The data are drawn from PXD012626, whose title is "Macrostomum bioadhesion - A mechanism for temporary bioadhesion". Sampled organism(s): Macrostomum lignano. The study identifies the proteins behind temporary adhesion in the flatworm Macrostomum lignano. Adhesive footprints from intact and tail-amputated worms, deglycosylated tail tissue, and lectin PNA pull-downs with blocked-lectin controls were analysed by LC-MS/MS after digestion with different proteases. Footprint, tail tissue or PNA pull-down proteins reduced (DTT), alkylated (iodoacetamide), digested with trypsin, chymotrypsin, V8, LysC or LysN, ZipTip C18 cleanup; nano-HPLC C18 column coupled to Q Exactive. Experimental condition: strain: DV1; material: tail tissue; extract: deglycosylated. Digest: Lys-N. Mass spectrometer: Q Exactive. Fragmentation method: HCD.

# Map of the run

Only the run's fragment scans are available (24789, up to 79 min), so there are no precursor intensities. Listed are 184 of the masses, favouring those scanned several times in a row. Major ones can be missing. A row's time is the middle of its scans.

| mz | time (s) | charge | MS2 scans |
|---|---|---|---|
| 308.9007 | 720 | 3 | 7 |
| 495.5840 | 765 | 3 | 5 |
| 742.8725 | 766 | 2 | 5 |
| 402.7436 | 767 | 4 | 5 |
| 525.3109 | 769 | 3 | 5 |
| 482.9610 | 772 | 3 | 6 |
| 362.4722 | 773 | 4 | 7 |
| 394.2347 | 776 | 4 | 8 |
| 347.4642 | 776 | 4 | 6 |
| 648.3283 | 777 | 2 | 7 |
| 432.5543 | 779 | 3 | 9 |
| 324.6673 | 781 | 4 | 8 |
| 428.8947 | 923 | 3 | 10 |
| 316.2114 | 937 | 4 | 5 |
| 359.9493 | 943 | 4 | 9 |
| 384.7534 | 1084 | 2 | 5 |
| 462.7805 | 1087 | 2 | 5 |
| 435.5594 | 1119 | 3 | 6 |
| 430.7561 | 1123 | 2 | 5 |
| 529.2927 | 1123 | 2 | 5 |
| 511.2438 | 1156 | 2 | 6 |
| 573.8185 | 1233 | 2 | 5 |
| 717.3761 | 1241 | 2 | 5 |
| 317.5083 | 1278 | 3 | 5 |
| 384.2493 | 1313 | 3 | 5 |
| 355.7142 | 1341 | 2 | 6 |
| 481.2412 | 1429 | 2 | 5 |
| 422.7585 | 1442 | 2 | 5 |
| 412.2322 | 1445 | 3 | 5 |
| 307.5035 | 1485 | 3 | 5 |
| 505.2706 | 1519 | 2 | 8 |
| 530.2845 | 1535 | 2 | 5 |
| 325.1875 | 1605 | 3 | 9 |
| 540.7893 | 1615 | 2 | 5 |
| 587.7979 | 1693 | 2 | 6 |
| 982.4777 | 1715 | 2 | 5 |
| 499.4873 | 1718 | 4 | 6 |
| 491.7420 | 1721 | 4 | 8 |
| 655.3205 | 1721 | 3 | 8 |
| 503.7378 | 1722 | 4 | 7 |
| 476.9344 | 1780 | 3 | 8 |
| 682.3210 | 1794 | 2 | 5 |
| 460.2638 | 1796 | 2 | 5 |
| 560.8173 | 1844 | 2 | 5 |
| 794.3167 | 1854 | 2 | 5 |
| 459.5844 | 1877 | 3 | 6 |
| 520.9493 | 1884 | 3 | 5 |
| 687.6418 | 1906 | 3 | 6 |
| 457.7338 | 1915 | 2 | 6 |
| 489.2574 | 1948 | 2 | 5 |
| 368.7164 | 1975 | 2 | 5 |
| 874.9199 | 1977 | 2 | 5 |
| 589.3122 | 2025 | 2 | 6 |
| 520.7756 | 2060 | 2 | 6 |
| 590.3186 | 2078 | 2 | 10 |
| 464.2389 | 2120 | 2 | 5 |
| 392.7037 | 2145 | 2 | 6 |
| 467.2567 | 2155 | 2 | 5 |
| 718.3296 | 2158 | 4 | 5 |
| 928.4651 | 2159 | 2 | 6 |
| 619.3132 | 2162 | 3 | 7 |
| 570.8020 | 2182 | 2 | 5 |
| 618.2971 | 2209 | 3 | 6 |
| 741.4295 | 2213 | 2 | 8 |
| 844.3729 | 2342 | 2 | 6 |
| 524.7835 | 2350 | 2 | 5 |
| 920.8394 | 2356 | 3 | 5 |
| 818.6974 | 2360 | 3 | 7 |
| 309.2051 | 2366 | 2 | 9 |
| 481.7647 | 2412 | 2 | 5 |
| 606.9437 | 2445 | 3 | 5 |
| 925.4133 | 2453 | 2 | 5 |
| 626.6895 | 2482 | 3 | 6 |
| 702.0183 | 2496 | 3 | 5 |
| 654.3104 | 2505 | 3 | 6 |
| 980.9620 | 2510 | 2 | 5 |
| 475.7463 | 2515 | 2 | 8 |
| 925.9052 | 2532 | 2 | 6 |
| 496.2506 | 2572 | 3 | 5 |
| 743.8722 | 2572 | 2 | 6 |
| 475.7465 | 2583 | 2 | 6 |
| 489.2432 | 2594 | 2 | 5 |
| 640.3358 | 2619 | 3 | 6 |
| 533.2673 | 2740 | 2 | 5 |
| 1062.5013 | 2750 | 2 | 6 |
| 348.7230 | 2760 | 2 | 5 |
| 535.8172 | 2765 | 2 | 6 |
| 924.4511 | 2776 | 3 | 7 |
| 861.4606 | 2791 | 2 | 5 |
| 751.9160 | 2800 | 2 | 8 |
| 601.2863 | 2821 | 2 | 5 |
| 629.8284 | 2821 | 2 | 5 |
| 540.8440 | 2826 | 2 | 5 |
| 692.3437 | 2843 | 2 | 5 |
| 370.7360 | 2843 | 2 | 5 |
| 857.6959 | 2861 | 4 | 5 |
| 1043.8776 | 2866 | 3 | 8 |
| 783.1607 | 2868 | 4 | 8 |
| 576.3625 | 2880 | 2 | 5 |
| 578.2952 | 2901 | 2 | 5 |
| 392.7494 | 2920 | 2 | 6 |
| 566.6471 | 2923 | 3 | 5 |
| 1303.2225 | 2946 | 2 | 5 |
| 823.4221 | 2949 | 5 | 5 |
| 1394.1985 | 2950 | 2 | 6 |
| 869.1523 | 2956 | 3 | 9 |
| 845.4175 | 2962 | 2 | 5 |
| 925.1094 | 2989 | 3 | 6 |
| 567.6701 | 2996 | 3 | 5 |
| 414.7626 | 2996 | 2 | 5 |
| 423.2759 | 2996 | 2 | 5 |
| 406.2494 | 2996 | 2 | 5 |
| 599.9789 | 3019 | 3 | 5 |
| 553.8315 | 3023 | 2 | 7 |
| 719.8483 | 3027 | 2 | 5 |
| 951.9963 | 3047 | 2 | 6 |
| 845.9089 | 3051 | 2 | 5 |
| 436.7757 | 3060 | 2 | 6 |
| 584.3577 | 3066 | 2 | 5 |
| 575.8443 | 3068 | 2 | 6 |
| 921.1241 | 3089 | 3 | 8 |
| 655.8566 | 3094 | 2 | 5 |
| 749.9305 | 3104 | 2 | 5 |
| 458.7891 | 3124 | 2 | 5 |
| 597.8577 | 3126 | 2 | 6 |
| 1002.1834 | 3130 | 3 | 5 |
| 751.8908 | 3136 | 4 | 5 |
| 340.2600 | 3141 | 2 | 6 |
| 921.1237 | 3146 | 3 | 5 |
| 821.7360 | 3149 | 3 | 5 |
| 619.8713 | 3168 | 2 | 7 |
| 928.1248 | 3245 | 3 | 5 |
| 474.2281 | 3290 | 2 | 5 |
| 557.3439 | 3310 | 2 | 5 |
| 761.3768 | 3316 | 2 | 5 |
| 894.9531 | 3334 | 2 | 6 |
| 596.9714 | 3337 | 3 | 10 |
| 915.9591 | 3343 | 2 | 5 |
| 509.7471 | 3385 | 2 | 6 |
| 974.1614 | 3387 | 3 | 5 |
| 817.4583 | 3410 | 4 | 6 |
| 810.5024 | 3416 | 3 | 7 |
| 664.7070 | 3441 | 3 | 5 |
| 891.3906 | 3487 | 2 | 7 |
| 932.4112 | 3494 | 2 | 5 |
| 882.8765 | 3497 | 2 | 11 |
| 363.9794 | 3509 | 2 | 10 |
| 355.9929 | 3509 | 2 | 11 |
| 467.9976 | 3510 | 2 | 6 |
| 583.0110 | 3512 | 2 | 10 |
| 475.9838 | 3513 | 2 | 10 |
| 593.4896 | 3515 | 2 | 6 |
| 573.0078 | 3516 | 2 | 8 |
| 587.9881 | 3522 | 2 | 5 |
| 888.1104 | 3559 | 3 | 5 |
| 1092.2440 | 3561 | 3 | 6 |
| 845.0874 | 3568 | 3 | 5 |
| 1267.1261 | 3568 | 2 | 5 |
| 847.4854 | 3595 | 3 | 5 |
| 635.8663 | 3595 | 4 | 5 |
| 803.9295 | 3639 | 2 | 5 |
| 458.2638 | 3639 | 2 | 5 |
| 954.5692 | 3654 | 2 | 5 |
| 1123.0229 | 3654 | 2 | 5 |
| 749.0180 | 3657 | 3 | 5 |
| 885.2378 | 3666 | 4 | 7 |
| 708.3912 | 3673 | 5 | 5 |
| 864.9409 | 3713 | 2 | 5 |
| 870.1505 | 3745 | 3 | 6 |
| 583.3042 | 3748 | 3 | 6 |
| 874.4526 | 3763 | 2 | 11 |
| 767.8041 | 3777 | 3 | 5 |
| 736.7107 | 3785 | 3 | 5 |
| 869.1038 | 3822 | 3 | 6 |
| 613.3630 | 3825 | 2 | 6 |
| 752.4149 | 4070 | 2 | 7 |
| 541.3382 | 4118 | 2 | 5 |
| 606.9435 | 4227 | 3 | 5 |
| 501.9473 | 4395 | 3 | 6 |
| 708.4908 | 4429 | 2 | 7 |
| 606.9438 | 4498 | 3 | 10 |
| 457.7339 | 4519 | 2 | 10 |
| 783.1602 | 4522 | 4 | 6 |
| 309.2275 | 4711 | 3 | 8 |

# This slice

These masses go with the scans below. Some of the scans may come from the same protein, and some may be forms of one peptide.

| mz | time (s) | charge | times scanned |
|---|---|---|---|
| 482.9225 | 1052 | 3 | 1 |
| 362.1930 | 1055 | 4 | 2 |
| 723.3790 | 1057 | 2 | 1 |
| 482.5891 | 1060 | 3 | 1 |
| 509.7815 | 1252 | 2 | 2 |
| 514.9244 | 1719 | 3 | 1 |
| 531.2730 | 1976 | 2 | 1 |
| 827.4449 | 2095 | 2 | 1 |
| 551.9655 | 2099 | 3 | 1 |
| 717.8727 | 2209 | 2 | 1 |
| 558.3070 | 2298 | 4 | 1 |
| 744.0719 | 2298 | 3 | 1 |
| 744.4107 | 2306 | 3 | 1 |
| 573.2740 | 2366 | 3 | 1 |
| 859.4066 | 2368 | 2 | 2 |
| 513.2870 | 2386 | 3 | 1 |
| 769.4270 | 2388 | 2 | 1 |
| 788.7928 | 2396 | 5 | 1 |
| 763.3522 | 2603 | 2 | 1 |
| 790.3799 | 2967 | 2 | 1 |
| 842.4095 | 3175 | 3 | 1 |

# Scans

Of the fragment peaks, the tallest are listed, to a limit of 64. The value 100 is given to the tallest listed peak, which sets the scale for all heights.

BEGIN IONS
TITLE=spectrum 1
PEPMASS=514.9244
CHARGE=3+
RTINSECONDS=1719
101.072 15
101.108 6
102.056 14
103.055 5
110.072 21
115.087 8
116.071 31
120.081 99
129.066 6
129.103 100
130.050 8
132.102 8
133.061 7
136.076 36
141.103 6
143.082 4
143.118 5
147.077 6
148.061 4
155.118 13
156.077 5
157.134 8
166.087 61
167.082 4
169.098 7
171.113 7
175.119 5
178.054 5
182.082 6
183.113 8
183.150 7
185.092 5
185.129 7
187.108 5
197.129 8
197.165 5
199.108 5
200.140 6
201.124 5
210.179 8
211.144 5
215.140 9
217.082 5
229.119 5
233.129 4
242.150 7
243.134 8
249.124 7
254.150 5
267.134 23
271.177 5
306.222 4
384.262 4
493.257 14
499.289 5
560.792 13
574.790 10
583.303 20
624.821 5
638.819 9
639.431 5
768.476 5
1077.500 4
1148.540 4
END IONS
Candidate sequences:
1) KAALDESRNYQTF [very strong, 99%]
From: SH3 domain-containing protein (BOX15_Mlig018154g1, A0A267GU25)
Marked peaks:
Imm-Q 101.072
a1 101.108
Imm-E 102.056
Imm-F 120.081
Imm-Y 136.076
y1 166.087
b2-NH3 183.113
b2 200.140
y2-H2O 249.124
b3-NH3 254.150
y2 267.134
b3 271.177
b4 384.262
b9++ 493.257
b5 499.289
b10++ 574.790
b11++ 638.819

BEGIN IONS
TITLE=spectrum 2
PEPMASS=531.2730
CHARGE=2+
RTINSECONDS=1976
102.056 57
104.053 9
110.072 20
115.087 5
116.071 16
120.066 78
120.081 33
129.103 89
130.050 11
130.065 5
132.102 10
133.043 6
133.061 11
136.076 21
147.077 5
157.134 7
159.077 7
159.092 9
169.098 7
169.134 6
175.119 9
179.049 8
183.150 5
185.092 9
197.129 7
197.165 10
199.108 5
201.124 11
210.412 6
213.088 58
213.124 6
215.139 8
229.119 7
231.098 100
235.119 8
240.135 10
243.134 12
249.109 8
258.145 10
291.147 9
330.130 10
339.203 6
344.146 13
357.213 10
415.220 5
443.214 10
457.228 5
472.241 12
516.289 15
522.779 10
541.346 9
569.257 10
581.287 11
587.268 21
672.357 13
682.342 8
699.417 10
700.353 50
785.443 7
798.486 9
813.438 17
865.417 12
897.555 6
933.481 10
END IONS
Candidate sequences:
1) KEVDDLIET [very strong, 99%]
From: SH3 domain-containing protein (BOX15_Mlig018154g1, A0A267GU25)
Marked peaks:
y1-H2O 102.056
y1 120.066
y2-H2O 231.098
b2-H2O 240.135
y2 249.109
b2 258.145
internal VDD 330.130
b3-H2O 339.203
internal EVD 344.146
b3 357.213
internal VDDL 443.214
internal DDLI 457.228
b4 472.241
b5-H2O 569.257
b5 587.268
a6 672.357
b6-H2O 682.342
b6 700.353
a7 785.443
b7 813.438

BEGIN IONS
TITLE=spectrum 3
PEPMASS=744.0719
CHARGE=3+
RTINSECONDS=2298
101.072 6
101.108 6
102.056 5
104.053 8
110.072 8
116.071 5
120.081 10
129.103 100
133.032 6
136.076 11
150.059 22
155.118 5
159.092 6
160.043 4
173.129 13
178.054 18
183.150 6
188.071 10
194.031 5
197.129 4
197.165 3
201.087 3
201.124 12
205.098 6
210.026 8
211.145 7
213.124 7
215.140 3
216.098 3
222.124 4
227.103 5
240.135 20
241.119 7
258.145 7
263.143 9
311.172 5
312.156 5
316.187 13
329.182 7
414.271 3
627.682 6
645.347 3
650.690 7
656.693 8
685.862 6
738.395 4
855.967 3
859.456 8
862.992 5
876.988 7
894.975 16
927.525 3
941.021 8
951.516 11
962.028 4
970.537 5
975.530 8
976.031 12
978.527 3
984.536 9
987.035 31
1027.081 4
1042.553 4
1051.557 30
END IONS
Candidate sequences:
1) KEALAASTNRGRDLIGVQSLM [very strong, 99%]
From: SH3 domain-containing protein (BOX15_Mlig018154g1, A0A267GU25)
Marked peaks:
Imm-Q 101.072
a1 101.108
Imm-E 102.056
Imm-M 104.053
y1 150.059
internal SL-CO 173.129
internal EA 201.087
internal SL 201.124
b4-NH3++ 213.124
internal TN 216.098
b2-H2O 240.135
b2-NH3 241.119
b2 258.145
y2 263.143
b3-H2O 311.172
b3-NH3 312.156
b3 329.182
b13++ 685.862
parent-NH3+++ 738.395
y16++ 859.456
b17++ 876.988
y17++ 894.975
b18++ 941.021
y18++ 951.516
b19-NH3++ 976.031
y19-NH3++ 978.527
b19++ 984.536
y19++ 987.035
y20++ 1051.557

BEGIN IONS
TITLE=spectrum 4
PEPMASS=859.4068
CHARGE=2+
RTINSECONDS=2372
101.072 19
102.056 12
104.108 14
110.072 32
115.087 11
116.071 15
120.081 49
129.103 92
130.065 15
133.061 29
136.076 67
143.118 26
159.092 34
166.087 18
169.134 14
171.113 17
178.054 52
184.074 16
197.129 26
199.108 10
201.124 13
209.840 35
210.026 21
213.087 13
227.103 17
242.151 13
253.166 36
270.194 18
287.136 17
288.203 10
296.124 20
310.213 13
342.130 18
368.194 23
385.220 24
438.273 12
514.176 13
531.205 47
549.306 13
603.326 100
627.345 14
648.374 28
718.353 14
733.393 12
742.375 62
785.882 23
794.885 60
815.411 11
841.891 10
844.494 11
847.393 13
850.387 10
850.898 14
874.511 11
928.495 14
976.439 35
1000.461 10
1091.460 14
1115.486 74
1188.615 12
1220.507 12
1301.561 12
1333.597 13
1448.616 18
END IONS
Candidate sequences:
1) LRDIEDEEDWIRE [very strong, 99%]
From: SH3 domain-containing protein (BOX15_Mlig018154g1, A0A267GU25)
Marked peaks:
Imm-E 102.056
Imm-W 159.092
b2-NH3 253.166
b2 270.194
y2-NH3 287.136
b3-NH3 368.194
b3 385.220
y4 603.326
b5 627.345
y5 718.353
b6 742.375
b12++ 785.882
y6 847.393
parent-NH3++ 850.898
y7 976.439
b8 1000.461
y8 1091.460
b9 1115.486
y9 1220.507
b10 1301.561
y10 1333.597
y11 1448.616

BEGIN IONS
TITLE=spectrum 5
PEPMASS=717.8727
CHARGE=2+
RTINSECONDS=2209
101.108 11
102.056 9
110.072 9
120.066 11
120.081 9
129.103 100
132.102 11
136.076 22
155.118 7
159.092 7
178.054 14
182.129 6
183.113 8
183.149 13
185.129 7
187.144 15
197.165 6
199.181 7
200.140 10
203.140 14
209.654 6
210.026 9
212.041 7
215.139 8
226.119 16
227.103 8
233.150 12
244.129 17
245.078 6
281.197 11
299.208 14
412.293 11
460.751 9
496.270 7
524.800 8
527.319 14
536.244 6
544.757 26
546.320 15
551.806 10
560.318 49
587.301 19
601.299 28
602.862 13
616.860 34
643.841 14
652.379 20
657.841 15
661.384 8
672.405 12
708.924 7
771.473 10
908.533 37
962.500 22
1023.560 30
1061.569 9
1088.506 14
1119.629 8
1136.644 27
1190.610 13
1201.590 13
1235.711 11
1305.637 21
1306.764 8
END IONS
Candidate sequences:
1) KDEVAERMELLT picked at isotope +1 [very strong, 99%]
From: SH3 domain-containing protein (BOX15_Mlig018154g1, A0A267GU25)
Marked peaks:
a1 101.108
y1-H2O 102.056
y1 120.066
y2-H2O 215.139
b2-H2O 226.119
b2-NH3 227.103
y2 233.150
b2 244.129
b9-NH3++ 536.244
b9++ 544.757
y10-NH3++ 587.301
b10++ 601.299
b11++ 657.841
y8 962.500
y9 1061.569
b9 1088.506
y10 1190.610
b10 1201.590
y11 1305.637

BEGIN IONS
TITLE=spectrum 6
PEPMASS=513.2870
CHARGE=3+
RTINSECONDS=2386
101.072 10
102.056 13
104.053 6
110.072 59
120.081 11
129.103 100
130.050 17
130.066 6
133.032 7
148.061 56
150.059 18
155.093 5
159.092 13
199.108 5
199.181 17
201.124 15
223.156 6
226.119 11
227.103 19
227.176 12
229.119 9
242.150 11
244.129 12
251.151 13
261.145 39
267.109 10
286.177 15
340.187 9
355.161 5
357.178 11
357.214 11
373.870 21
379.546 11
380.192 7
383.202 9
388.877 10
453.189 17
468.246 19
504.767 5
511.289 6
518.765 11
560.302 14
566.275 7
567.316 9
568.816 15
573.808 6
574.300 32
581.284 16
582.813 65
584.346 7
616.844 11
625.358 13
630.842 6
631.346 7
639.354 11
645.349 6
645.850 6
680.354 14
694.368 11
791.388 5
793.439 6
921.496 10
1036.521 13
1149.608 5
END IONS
Candidate sequences:
1) KDLQVKWEHLLE [very strong, 99%]
From: SH3 domain-containing protein (BOX15_Mlig018154g1, A0A267GU25)
Marked peaks:
Imm-Q 101.072
Imm-E 102.056
Imm-H 110.072
y1-H2O 130.050
y1 148.061
Imm-W 159.092
internal LL-CO 199.181
internal DL-CO 201.124
internal HL-CO 223.156
b2-H2O 226.119
b2-NH3 227.103
internal LL 227.176
internal DL 229.119
internal LQ 242.150
b2 244.129
internal HL 251.151
y2 261.145
internal EH 267.109
b3-NH3 340.187
internal DLQ 357.178
b3 357.214
internal EHL 380.192
internal WEH 453.189
b4-NH3 468.246
y4 511.289
internal WEHL 566.275
b5-NH3 567.316
b9-H2O++ 573.808
b9-NH3++ 574.300
internal KWEH 581.284
b9++ 582.813
b5 584.346
b10-NH3++ 630.842
b10-NH3++ isotope 631.346
b10++ 639.354

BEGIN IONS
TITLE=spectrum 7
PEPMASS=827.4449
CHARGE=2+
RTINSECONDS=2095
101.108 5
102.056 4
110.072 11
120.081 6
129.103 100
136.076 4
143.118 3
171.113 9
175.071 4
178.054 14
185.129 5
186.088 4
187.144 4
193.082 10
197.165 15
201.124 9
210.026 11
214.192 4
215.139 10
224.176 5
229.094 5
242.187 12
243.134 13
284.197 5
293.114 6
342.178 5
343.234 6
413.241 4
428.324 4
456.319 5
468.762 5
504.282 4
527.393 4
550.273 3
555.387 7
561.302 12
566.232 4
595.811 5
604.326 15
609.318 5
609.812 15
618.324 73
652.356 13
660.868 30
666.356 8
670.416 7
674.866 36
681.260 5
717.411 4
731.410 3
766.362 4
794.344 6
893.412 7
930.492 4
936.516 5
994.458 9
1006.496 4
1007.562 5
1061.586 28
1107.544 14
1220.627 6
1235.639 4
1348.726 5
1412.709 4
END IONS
Candidate sequences:
1) KITLVDEHANNLISS [very strong, 99%]
From: SH3 domain-containing protein (BOX15_Mlig018154g1, A0A267GU25)
Marked peaks:
a1 101.108
Imm-E 102.056
Imm-H 110.072
y2-H2O 175.071
y2 193.082
a2 214.192
b2-H2O 224.176
b2 242.187
internal NNL 342.178
b3 343.234
a4 428.324
b4 456.319
b8++ 468.762
b9++ 504.282
a5 527.393
b5 555.387
b10++ 561.302
b11-H2O++ 609.318
b11-NH3++ 609.812
b11++ 618.324
b12-NH3++ 666.356
b6 670.416
b12++ 674.866
b13++ 731.410
b8 936.516
b9 1007.562
b11 1235.639
b12 1348.726
y13 1412.709

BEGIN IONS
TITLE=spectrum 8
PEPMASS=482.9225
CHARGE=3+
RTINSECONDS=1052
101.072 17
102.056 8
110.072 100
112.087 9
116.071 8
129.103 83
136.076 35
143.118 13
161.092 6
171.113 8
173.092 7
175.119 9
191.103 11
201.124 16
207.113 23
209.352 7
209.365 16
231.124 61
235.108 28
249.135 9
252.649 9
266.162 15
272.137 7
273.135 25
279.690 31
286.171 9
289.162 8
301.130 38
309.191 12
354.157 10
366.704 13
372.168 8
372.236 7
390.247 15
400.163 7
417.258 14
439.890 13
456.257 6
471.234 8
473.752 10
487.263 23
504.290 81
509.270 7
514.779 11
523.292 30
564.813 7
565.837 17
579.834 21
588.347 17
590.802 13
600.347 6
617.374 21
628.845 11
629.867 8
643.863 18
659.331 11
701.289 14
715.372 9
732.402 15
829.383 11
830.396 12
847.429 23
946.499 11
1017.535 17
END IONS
Candidate sequences:
1) KHYAVDDISKRN picked at isotope +1 [very strong, 99%]
From: SH3 domain-containing protein (BOX15_Mlig018154g1, A0A267GU25)
Marked peaks:
Imm-H 110.072
Imm-R-NH3 112.087
Imm-Y 136.076
internal AV-CO 143.118
internal AV 171.113
internal IS 201.124
internal YA-CO 207.113
internal YA 235.108
b2-NH3 249.135
y4++ 252.649
b2 266.162
y2-NH3 272.137
internal HY-CO 273.135
y2 289.162
internal HY 301.130
y5++ 309.191
y6++ 366.704
internal HYA 372.168
internal SKR 372.236
y3 417.258
y11+++ 439.890
internal HYAV 471.234
y8++ 473.752
y4-NH3 487.263
y4 504.290
y9++ 509.270
y10++ 590.802
y5-NH3 600.347
y5 617.374
y11++ 659.331
y6-NH3 715.372
y6 732.402
b7 829.383
y7-NH3 830.396
y7 847.429
y8 946.499
y9 1017.535

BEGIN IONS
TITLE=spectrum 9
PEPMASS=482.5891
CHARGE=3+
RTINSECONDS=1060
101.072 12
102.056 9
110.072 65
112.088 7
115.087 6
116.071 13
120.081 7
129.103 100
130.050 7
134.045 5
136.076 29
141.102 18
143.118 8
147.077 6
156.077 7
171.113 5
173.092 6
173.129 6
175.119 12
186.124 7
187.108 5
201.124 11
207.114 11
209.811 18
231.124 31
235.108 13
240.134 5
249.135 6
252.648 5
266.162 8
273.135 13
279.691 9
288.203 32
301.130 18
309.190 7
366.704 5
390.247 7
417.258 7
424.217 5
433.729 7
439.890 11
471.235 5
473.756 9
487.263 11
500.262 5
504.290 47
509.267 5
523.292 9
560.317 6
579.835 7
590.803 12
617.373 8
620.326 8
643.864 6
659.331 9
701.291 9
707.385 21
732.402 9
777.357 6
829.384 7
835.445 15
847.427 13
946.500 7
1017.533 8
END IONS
Candidate sequences:
1) KHYAVDDISKRN [very strong, 99%]
From: SH3 domain-containing protein (BOX15_Mlig018154g1, A0A267GU25)
Marked peaks:
Imm-H 110.072
Imm-R-NH3 112.088
Imm-Y 136.076
b2-NH3 249.135
y4++ 252.648
b2 266.162
y5++ 309.190
y6++ 366.704
y3 417.258
y7++ 424.217
y11+++ 439.890
internal HYAV 471.235
y8++ 473.756
y4-NH3 487.263
b4 500.262
y4 504.290
y9++ 509.267
y10++ 590.803
y5 617.373
y11++ 659.331
y6 732.402
b7 829.384
y7 847.427
y8 946.500
y9 1017.533

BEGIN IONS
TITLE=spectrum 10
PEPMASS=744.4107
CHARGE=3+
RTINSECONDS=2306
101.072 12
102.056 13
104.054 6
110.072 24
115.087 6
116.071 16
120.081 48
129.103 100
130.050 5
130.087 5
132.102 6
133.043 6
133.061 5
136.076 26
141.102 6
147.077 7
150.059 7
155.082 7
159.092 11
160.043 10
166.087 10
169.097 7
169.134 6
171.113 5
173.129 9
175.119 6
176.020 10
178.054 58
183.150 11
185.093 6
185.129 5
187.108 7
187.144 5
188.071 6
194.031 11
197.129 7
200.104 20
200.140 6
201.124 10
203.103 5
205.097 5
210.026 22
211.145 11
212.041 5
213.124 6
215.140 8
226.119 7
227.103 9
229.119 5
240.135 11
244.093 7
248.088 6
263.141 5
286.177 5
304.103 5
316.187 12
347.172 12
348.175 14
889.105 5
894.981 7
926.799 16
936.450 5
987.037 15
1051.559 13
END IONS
Candidate sequences:
1) KEALAASTNRGRDLIGVQSLM picked at isotope +1 [strong, 90%]
From: SH3 domain-containing protein (BOX15_Mlig018154g1, A0A267GU25)
Marked peaks:
Imm-Q 101.072
Imm-E 102.056
Imm-M 104.054
y1 150.059
b4-NH3++ 213.124
b2-H2O 240.135
y2 263.141
y17++ 894.981
y19++ 987.037
y20++ 1051.559

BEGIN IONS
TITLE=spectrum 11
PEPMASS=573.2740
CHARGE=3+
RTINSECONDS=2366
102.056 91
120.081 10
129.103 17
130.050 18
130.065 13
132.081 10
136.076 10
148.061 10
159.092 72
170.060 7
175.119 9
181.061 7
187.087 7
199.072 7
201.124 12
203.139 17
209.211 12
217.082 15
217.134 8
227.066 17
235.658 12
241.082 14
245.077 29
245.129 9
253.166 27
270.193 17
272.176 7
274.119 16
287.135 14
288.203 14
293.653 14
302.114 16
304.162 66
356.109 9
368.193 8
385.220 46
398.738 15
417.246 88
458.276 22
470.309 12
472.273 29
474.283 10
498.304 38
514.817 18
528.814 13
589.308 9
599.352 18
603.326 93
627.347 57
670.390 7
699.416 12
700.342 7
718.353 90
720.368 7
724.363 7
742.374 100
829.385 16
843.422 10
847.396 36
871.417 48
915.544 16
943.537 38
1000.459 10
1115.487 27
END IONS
The same neutral mass as scan 4, in a different charge state and at about the same time. Shared peaks include scan 4's b3, b5, b6, b8, b9, y4, y5 and y6.
Candidate sequences:
1) LRDIEDEEDWIRE [very strong, 99%]
From: SH3 domain-containing protein (BOX15_Mlig018154g1, A0A267GU25)
Marked peaks:
Imm-E 102.056
y1-H2O 130.050
y1 148.061
Imm-W 159.092
internal ED-CO 217.082
internal ED-H2O 227.066
internal ED 245.077
b2-NH3 253.166
b2 270.193
internal DW-CO 274.119
y2-NH3 287.135
y4-NH3++ 293.653
internal DW 302.114
y2 304.162
b3-NH3 368.193
b3 385.220
y3 417.246
a4 470.309
b4 498.304
a5 599.352
y4 603.326
b5 627.347
y5-H2O 700.342
y5 718.353
b6-H2O 724.363
b6 742.374
y6-H2O 829.385
a7 843.422
y6 847.396
b7 871.417
b8 1000.459
b9 1115.487

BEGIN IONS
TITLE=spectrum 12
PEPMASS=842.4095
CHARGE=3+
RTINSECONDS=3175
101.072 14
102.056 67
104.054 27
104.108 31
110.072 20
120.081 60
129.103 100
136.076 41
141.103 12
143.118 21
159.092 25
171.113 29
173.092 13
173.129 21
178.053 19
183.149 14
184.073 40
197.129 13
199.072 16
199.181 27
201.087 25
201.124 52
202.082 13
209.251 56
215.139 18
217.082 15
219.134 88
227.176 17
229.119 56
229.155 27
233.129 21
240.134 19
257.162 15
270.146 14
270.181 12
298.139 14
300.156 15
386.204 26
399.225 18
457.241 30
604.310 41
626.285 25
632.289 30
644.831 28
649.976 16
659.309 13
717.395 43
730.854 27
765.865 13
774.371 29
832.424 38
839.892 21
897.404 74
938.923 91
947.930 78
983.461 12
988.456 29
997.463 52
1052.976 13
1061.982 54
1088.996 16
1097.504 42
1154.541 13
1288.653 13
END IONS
Candidate sequences:
1) KQEAFLDNKDVGDSMDTVEALIS [very strong, 99%]
From: SH3 domain-containing protein (BOX15_Mlig018154g1, A0A267GU25)
Marked peaks:
Imm-Q 101.072
Imm-E 102.056
Imm-M 104.054
Imm-F 120.081
internal EA-CO 173.092
internal DT-H2O 199.072
internal LI-CO 199.181
internal EA 201.087
y2-H2O 201.124
internal DT 217.082
y2 219.134
internal LI 227.176
internal LD 229.119
b2-NH3 240.134
b2 257.162
internal VEA 300.156
b3 386.204
b4 457.241
b5 604.310
b11++ 644.831
b6 717.395
b13++ 730.854
b14-NH3++ 765.865
b14++ 774.371
b7 832.424
b15++ 839.892
b16++ 897.404
b17-H2O++ 938.923
b17++ 947.930
b18-H2O++ 988.456
b18++ 997.463
b19-H2O++ 1052.976
b19++ 1061.982
b20-NH3++ 1088.996
b20++ 1097.504
b11 1288.653

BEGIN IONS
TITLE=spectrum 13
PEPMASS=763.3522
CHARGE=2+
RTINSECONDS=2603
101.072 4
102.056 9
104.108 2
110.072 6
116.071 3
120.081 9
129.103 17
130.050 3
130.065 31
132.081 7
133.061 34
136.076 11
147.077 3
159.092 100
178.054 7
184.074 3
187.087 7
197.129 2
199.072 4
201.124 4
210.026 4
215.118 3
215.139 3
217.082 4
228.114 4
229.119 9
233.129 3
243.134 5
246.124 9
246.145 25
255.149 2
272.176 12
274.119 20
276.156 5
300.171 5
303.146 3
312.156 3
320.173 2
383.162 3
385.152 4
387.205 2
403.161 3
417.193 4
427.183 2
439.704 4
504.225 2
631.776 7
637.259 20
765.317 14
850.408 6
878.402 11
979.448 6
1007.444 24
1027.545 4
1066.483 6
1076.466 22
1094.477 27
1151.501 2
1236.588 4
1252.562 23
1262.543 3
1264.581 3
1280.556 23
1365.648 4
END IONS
Candidate sequences:
1) YRDSDQLESWIN [very strong, 99%]
From: SH3 domain-containing protein (BOX15_Mlig018154g1, A0A267GU25)
Marked peaks:
Imm-Q 101.072
Imm-E 102.056
y1 133.061
Imm-Y 136.076
Imm-W 159.092
internal ES-H2O 199.072
internal LE-CO 215.139
internal ES 217.082
y2-NH3 229.119
internal LE 243.134
internal SW-CO 246.124
y2 246.145
internal WI-CO 272.176
internal SW 274.119
internal WI 300.171
b2-NH3 303.146
b2 320.173
b6++ 383.162
internal ESW-H2O 385.152
internal SWI 387.205
internal ESW 403.161
b3-H2O 417.193
b7++ 439.704
b8++ 504.225
b10-H2O++ 631.776
b5 637.259
b6 765.317
a7 850.408
b7 878.402
a8 979.448
b8 1007.444
a9 1066.483
b9-H2O 1076.466
b9 1094.477
a10 1252.562
b10-H2O 1262.543
b10 1280.556

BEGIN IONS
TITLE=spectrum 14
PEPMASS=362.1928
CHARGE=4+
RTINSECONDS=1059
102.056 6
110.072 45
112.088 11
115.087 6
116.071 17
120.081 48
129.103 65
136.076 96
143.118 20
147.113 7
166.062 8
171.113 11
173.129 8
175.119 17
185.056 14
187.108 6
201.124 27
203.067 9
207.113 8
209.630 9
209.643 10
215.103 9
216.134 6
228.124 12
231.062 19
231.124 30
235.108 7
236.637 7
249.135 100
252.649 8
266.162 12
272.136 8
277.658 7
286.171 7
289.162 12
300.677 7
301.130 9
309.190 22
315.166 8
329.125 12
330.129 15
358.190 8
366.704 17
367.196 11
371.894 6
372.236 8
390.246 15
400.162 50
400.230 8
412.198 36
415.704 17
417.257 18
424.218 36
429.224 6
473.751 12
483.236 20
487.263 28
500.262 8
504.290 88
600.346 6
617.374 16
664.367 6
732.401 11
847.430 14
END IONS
Same neutral mass as scan 9, at another charge and at about the same time. Shared peaks include scan 9's y4++, y5, y5++, y6, y6++, y7, y7++ and y8++.
Candidate sequences:
1) KHYAVDDISKRN [very strong, 99%]
From: SH3 domain-containing protein (BOX15_Mlig018154g1, A0A267GU25)
Marked peaks:
Imm-H 110.072
Imm-R-NH3 112.088
Imm-Y 136.076
internal AV-CO 143.118
internal AV 171.113
internal IS-CO 173.129
internal VD-CO 187.108
internal IS 201.124
internal DD-CO 203.067
internal YA-CO 207.113
internal VD 215.103
internal SK 216.134
internal DD 231.062
internal YA 235.108
b2-NH3 249.135
y4++ 252.649
b2 266.162
y2-NH3 272.136
y2 289.162
y5-NH3++ 300.677
internal HY 301.130
y5++ 309.190
internal VDD 330.129
y6-NH3++ 358.190
y6++ 366.704
internal SKR 372.236
y3-NH3 400.230
b3-NH3 412.198
y7-NH3++ 415.704
y3 417.257
y7++ 424.218
b3 429.224
y8++ 473.751
b4-NH3 483.236
y4-NH3 487.263
b4 500.262
y4 504.290
y5-NH3 600.346
y5 617.374
y6 732.401
y7 847.430

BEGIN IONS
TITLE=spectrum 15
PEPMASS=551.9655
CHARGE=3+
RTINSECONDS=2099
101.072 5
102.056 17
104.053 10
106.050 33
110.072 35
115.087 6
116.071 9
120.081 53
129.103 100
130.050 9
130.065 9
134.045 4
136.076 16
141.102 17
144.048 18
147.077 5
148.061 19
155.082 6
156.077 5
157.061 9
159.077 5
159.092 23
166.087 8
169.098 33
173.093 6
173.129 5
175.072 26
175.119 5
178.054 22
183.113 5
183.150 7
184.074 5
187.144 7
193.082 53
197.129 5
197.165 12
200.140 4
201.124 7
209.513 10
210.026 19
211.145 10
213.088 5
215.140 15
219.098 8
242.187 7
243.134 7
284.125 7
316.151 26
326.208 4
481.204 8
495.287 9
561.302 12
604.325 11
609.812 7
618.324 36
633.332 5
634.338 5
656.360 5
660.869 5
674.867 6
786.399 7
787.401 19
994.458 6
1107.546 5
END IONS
The same neutral mass as scan 7, at another charge and at about the same time. The peaks in common include scan 7's b2, b10++, b11++, b12++ and y2.
Candidate sequences:
1) KITLVDEHANNLISS [strong, 90%]
From: SH3 domain-containing protein (BOX15_Mlig018154g1, A0A267GU25)
Marked peaks:
Imm-E 102.056
y1 106.050
Imm-H 110.072
y2-H2O 175.072
y2 193.082
b2 242.187
b3-NH3 326.208
internal VDEH 481.204
b10++ 561.302
b11-NH3++ 609.812
b11++ 618.324
b12++ 674.867

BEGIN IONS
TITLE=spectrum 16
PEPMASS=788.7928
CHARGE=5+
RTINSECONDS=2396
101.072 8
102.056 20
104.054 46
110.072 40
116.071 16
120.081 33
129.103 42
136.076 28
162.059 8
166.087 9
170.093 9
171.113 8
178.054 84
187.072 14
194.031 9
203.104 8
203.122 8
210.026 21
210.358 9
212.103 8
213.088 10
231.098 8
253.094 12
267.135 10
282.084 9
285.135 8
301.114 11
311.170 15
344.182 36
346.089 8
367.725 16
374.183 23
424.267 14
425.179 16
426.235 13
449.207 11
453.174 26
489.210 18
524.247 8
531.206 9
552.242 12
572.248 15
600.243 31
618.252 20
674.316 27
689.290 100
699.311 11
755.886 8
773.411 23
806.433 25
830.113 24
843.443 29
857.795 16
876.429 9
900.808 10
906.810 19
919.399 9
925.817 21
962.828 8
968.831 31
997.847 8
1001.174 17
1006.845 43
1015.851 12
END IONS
Candidate sequences:
1) KRHQALITELDNHEPRIHEVATEGENMVAEDHFA picked at isotope +3 [strong, 90%]
From: SH3 domain-containing protein (BOX15_Mlig018154g1, A0A267GU25)
Marked peaks:
Imm-Q 101.072
Imm-E 102.056
Imm-M 104.054
Imm-H 110.072
Imm-F 120.081
internal VA 171.113
internal EG 187.072
internal TE-CO 203.104
b3-NH3++ 203.122
internal TE-H2O 213.088
internal TE 231.098
internal DH 253.094
internal HF 285.135
internal GEN 301.114
internal ITE 344.182
b6++ 367.725
y3 374.183
b7++ 424.267
internal AEDH 453.174
y4 489.210
y5-H2O 600.243
y5 618.252
y6 689.290
b19+++ 773.411
b20+++ 806.433
b21+++ 830.113
b14++ 843.443
b23+++ 906.810
y8 919.399
b24+++ 925.817
b25+++ 968.831
b26+++ 1006.845

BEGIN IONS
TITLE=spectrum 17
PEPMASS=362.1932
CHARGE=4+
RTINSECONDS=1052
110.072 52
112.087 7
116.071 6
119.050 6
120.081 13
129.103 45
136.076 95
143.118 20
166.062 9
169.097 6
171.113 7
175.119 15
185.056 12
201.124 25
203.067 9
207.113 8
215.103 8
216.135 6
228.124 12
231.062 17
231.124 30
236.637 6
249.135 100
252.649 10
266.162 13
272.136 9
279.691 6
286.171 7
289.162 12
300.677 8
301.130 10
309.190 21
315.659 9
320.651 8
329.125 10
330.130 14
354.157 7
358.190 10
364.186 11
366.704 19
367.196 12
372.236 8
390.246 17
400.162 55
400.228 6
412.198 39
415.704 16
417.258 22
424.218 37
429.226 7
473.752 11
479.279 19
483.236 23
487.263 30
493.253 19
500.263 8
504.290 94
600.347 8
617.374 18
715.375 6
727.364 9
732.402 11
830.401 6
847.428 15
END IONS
The same precursor as scan 14 and at about the same time. The peaks in common include scan 14's y4++, y5, y5++, y6, y6++, y7, y7++ and y8++.
Candidate sequences:
1) KHYAVDDISKRN [very strong, 99%]
From: SH3 domain-containing protein (BOX15_Mlig018154g1, A0A267GU25)
Marked peaks:
Imm-H 110.072
Imm-R-NH3 112.087
Imm-Y 136.076
internal AV-CO 143.118
internal AV 171.113
internal IS 201.124
internal DD-CO 203.067
internal VD 215.103
internal SK 216.135
internal DD 231.062
b2-NH3 249.135
y4++ 252.649
b2 266.162
y2-NH3 272.136
y2 289.162
y5-NH3++ 300.677
internal HY 301.130
y5++ 309.190
internal VDD 330.130
y6-NH3++ 358.190
y6++ 366.704
internal SKR 372.236
y3-NH3 400.228
b3-NH3 412.198
y7-NH3++ 415.704
y3 417.258
y7++ 424.218
b3 429.226
y8++ 473.752
b4-NH3 483.236
y4-NH3 487.263
b4 500.263
y4 504.290
y5-NH3 600.347
y5 617.374
y6-NH3 715.375
y6 732.402
y7-NH3 830.401
y7 847.428

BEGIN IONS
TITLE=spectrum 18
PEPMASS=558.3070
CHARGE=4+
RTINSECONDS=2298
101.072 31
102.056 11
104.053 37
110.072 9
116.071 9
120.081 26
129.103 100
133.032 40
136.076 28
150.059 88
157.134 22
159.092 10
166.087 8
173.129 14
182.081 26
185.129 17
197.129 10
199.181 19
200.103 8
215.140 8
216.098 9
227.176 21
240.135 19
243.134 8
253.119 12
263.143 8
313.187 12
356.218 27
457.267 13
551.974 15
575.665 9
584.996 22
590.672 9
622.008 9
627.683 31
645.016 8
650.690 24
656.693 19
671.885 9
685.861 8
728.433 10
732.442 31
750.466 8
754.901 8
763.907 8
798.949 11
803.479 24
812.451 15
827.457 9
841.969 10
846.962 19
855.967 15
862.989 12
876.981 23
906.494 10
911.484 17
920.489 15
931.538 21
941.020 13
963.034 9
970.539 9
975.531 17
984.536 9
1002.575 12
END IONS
The same neutral mass as scan 3, in a different charge state and at about the same time. Recurring here: that scan's b13++, b18++, b19++, y1 and y2.
Candidate sequences:
1) KEALAASTNRGRDLIGVQSLM [strong, 90%]
From: SH3 domain-containing protein (BOX15_Mlig018154g1, A0A267GU25)
Marked peaks:
Imm-Q 101.072
Imm-E 102.056
Imm-M 104.053
y1 150.059
b2-H2O 240.135
y2 263.143
b16+++ 551.974
b17+++ 584.996
b18+++ 627.683
b19+++ 656.693
b13++ 685.861
b15++ 798.949
b16++ 827.457
b18++ 941.020
b19++ 984.536

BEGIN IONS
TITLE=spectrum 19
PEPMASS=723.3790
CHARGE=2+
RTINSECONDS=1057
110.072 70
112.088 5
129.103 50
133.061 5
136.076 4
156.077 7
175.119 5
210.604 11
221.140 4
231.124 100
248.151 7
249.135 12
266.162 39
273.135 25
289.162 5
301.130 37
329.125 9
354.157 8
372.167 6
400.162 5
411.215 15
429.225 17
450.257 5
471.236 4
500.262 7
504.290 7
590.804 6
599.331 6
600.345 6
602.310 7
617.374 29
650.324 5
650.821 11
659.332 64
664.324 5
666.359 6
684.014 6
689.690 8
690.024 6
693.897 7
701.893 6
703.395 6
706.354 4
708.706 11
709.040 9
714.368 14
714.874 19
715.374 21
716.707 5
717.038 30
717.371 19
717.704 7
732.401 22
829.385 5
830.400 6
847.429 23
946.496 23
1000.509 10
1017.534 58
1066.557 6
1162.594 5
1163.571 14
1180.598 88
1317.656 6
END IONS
The same neutral mass as scan 17, at another charge and at about the same time. The peaks in common include that scan's b2, b3, b4, y2, y4, y5, y6 and y7.
Candidate sequences:
1) KHYAVDDISKRN [very strong, 99%]
From: SH3 domain-containing protein (BOX15_Mlig018154g1, A0A267GU25)
Marked peaks:
Imm-H 110.072
Imm-R-NH3 112.088
y1 133.061
Imm-Y 136.076
b2-H2O 248.151
b2-NH3 249.135
b2 266.162
internal HY-CO 273.135
y2 289.162
internal HY 301.130
internal HYA 372.167
b3-H2O 411.215
b3 429.225
internal HYAV 471.236
b4 500.262
y4 504.290
y10++ 590.804
b5 599.331
y5-NH3 600.345
y5 617.374
y11-H2O++ 650.324
y11-NH3++ 650.821
y11++ 659.332
parent-NH3++ 714.874
y6-NH3 715.374
y6 732.401
b7 829.385
y7-NH3 830.400
y7 847.429
y8 946.496
y9-NH3 1000.509
y9 1017.534
y10-H2O 1162.594
y10-NH3 1163.571
y10 1180.598
y11 1317.656

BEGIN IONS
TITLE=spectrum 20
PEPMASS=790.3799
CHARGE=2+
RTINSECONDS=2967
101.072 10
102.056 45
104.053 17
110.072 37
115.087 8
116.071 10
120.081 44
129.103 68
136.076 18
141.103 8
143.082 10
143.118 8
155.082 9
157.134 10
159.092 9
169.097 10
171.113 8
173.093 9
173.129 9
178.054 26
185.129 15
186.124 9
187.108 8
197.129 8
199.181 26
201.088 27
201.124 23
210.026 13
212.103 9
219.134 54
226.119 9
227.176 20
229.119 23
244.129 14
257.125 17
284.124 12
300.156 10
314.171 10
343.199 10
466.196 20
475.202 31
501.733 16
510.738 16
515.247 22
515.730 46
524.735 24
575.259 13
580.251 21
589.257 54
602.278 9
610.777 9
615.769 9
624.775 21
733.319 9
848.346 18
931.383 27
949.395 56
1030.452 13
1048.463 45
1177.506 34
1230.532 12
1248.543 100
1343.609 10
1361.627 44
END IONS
Relative to scan 12, this peptide measures about 945.46 Da lighter. Recurring here: that scan's y2. Moved by the same mass, divided by the ion's charge: scan 12's b11 to 343.199 (b3 here), b17++ to 475.202 (b9++ here), b18++ to 524.735 (b10++ here), b19++ to 589.257 (b11++ here), b20++ to 624.775 (b12++ here).
Candidate sequences:
1) KDVGDSMDTVEALIS [very strong, 99%]
From: SH3 domain-containing protein (BOX15_Mlig018154g1, A0A267GU25)
Marked peaks:
Imm-E 102.056
Imm-M 104.053
internal AL-CO 157.134
internal EA-CO 173.093
internal AL 185.129
internal LI-CO 199.181
internal EA 201.088
y2-H2O 201.124
y2 219.134
b2-H2O 226.119
internal LI 227.176
internal VE 229.119
b2 244.129
internal VEA 300.156
internal EAL 314.171
b3 343.199
b9-H2O++ 466.196
b9++ 475.202
b5 515.247
b10-H2O++ 515.730
b10++ 524.735
b11-H2O++ 580.251
b11++ 589.257
b6 602.278
b12-H2O++ 615.769
b12++ 624.775
b7 733.319
b8 848.346
b9-H2O 931.383
b9 949.395
b10-H2O 1030.452
b10 1048.463
b11 1177.506
b12-H2O 1230.532
b12 1248.543
b13-H2O 1343.609
b13 1361.627

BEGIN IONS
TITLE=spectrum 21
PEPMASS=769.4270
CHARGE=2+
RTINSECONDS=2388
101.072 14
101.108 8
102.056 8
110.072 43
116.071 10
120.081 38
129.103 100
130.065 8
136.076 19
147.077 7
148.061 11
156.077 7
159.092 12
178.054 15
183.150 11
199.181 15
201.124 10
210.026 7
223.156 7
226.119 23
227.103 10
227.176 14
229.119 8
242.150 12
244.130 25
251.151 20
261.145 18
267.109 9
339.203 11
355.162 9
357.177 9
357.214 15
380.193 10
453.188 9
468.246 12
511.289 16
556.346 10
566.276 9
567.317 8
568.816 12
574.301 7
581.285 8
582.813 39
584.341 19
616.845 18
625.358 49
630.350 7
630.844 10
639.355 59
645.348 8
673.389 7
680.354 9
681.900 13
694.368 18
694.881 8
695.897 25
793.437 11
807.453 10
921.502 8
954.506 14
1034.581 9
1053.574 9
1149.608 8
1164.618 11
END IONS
The same neutral mass as scan 6, in a different charge state and at about the same time. Shared peaks include scan 6's b2, b3, b5, b9++, b10++, y1, y2 and y4.
Candidate sequences:
1) KDLQVKWEHLLE [very strong, 99%]
From: SH3 domain-containing protein (BOX15_Mlig018154g1, A0A267GU25)
Marked peaks:
Imm-Q 101.072
a1 101.108
Imm-E 102.056
Imm-H 110.072
y1 148.061
Imm-W 159.092
internal LL-CO 199.181
internal DL-CO 201.124
internal HL-CO 223.156
b2-H2O 226.119
b2-NH3 227.103
internal LL 227.176
internal DL 229.119
internal LQ 242.150
b2 244.130
internal HL 251.151
y2 261.145
internal EH 267.109
b3-H2O 339.203
internal DLQ 357.177
b3 357.214
internal EHL 380.193
internal WEH 453.188
b4-NH3 468.246
y4 511.289
a5 556.346
internal WEHL 566.276
b5-NH3 567.317
b9-NH3++ 574.301
internal KWEH 581.285
b9++ 582.813
b5 584.341
b10-H2O++ 630.350
b10-NH3++ 630.844
b10++ 639.355
b11++ 695.897
y7 954.506
y8 1053.574
b9 1164.618

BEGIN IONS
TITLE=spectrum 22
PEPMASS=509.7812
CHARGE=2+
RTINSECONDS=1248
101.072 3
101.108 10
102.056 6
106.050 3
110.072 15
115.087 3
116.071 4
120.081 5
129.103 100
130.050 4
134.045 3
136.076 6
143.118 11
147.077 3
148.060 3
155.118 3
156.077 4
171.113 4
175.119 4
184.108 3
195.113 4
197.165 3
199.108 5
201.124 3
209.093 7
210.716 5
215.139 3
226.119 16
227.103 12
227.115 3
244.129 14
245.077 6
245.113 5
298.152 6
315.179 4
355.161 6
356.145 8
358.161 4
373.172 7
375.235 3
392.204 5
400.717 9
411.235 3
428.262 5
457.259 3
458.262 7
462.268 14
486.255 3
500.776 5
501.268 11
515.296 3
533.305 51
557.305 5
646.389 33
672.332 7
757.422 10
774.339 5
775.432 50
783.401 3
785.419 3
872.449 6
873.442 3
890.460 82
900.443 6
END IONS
Candidate sequences:
1) KDEIASRIS [very strong, 99%]
From: SH3 domain-containing protein (BOX15_Mlig018154g1, A0A267GU25)
Marked peaks:
a1 101.108
Imm-E 102.056
y1 106.050
y2-H2O 201.124
b2-H2O 226.119
b2-NH3 227.103
b2 244.129
internal DE 245.077
internal ASR 315.179
b3-H2O 355.161
b3-NH3 356.145
internal DEI 358.161
b3 373.172
y3 375.235
b7-NH3++ 392.204
b7++ 400.717
internal IASR 428.262
b8++ 457.259
a4 458.262
y4 462.268
b4 486.255
parent-H2O++ 500.776
parent-NH3++ 501.268
y5-H2O 515.296
y5 533.305
y6 646.389
y7-H2O 757.422
y7 775.432
b7-NH3 783.401
y8-H2O 872.449
y8 890.460

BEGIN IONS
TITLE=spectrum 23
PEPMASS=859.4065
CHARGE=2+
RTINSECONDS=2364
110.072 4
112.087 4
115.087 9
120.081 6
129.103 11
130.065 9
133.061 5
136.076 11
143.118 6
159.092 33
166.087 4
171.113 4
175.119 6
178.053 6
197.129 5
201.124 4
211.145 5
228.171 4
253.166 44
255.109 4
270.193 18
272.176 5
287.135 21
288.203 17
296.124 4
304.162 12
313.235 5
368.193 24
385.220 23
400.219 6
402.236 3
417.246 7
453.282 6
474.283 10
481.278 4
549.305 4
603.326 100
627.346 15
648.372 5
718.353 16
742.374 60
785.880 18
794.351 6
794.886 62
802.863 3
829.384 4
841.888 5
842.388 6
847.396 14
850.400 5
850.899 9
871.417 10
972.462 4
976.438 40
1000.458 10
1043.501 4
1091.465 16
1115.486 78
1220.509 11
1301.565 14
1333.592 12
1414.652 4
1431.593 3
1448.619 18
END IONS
Same precursor as scan 4 and at about the same time. Shared peaks include that scan's y4, y5, y6, y7, y8, y9, y10 and y11.
Candidate sequences:
1) LRDIEDEEDWIRE [very strong, 99%]
From: SH3 domain-containing protein (BOX15_Mlig018154g1, A0A267GU25)
Marked peaks:
Imm-R-NH3 112.087
Imm-W 159.092
b2-NH3 253.166
b2 270.193
y2-NH3 287.135
y2 304.162
b3-NH3 368.193
b3 385.220
y3-NH3 400.219
y3 417.246
b4-NH3 481.278
y4 603.326
b5 627.346
y5 718.353
b6 742.374
b12++ 785.880
y12-NH3++ 794.351
y12++ 802.863
y6-H2O 829.384
y6 847.396
parent-H2O++ 850.400
parent-NH3++ 850.899
b7 871.417
a8 972.462
y7 976.438
b8 1000.458
y8 1091.465
b9 1115.486
y9 1220.509
b10 1301.565
y10 1333.592
b11 1414.652
y11-NH3 1431.593
y11 1448.619

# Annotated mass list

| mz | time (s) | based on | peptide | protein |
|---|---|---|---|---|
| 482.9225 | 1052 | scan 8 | KHYAVDDISKRN picked at isotope +1 | SH3 domain-containing protein (A0A267GU25) |
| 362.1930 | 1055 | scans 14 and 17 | KHYAVDDISKRN | SH3 domain-containing protein (A0A267GU25) |
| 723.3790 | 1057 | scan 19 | KHYAVDDISKRN | SH3 domain-containing protein (A0A267GU25) |
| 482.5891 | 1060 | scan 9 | KHYAVDDISKRN | SH3 domain-containing protein (A0A267GU25) |
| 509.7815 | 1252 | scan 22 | KDEIASRIS | SH3 domain-containing protein (A0A267GU25) |
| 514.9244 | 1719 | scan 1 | KAALDESRNYQTF | SH3 domain-containing protein (A0A267GU25) |
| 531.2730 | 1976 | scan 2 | KEVDDLIET | SH3 domain-containing protein (A0A267GU25) |
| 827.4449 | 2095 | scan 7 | KITLVDEHANNLISS | SH3 domain-containing protein (A0A267GU25) |
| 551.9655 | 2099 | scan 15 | KITLVDEHANNLISS | SH3 domain-containing protein (A0A267GU25) |
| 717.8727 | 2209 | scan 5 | KDEVAERMELLT picked at isotope +1 | SH3 domain-containing protein (A0A267GU25) |
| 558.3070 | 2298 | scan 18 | KEALAASTNRGRDLIGVQSLM | SH3 domain-containing protein (A0A267GU25) |
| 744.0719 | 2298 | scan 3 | KEALAASTNRGRDLIGVQSLM | SH3 domain-containing protein (A0A267GU25) |
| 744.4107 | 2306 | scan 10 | KEALAASTNRGRDLIGVQSLM picked at isotope +1 | SH3 domain-containing protein (A0A267GU25) |
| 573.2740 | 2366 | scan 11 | LRDIEDEEDWIRE | SH3 domain-containing protein (A0A267GU25) |
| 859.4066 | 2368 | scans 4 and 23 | LRDIEDEEDWIRE | SH3 domain-containing protein (A0A267GU25) |
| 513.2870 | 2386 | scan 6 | KDLQVKWEHLLE | SH3 domain-containing protein (A0A267GU25) |
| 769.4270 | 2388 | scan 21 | KDLQVKWEHLLE | SH3 domain-containing protein (A0A267GU25) |
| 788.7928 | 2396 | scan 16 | KRHQALITELDNHEPRIHEVATEGENMVAEDHFA picked at isotope +3 | SH3 domain-containing protein (A0A267GU25) |
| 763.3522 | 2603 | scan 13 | YRDSDQLESWIN | SH3 domain-containing protein (A0A267GU25) |
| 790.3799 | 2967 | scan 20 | KDVGDSMDTVEALIS | SH3 domain-containing protein (A0A267GU25) |
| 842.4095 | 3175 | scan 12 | KQEAFLDNKDVGDSMDTVEALIS | SH3 domain-containing protein (A0A267GU25) |

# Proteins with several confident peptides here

- Scans 1, 2, 3, 4, 5, 6, 7, 8, 9, 10, 11, 12, 13, 14, 15, 16, 17, 18, 19, 20, 21, 22 and 23: 13 peptides of SH3 domain-containing protein (BOX15_Mlig018154g1, A0A267GU25). These scans cover residues 442-453, 457-465, 480-514, 529-567, 573-585 and 786-862 of its 2416 residues.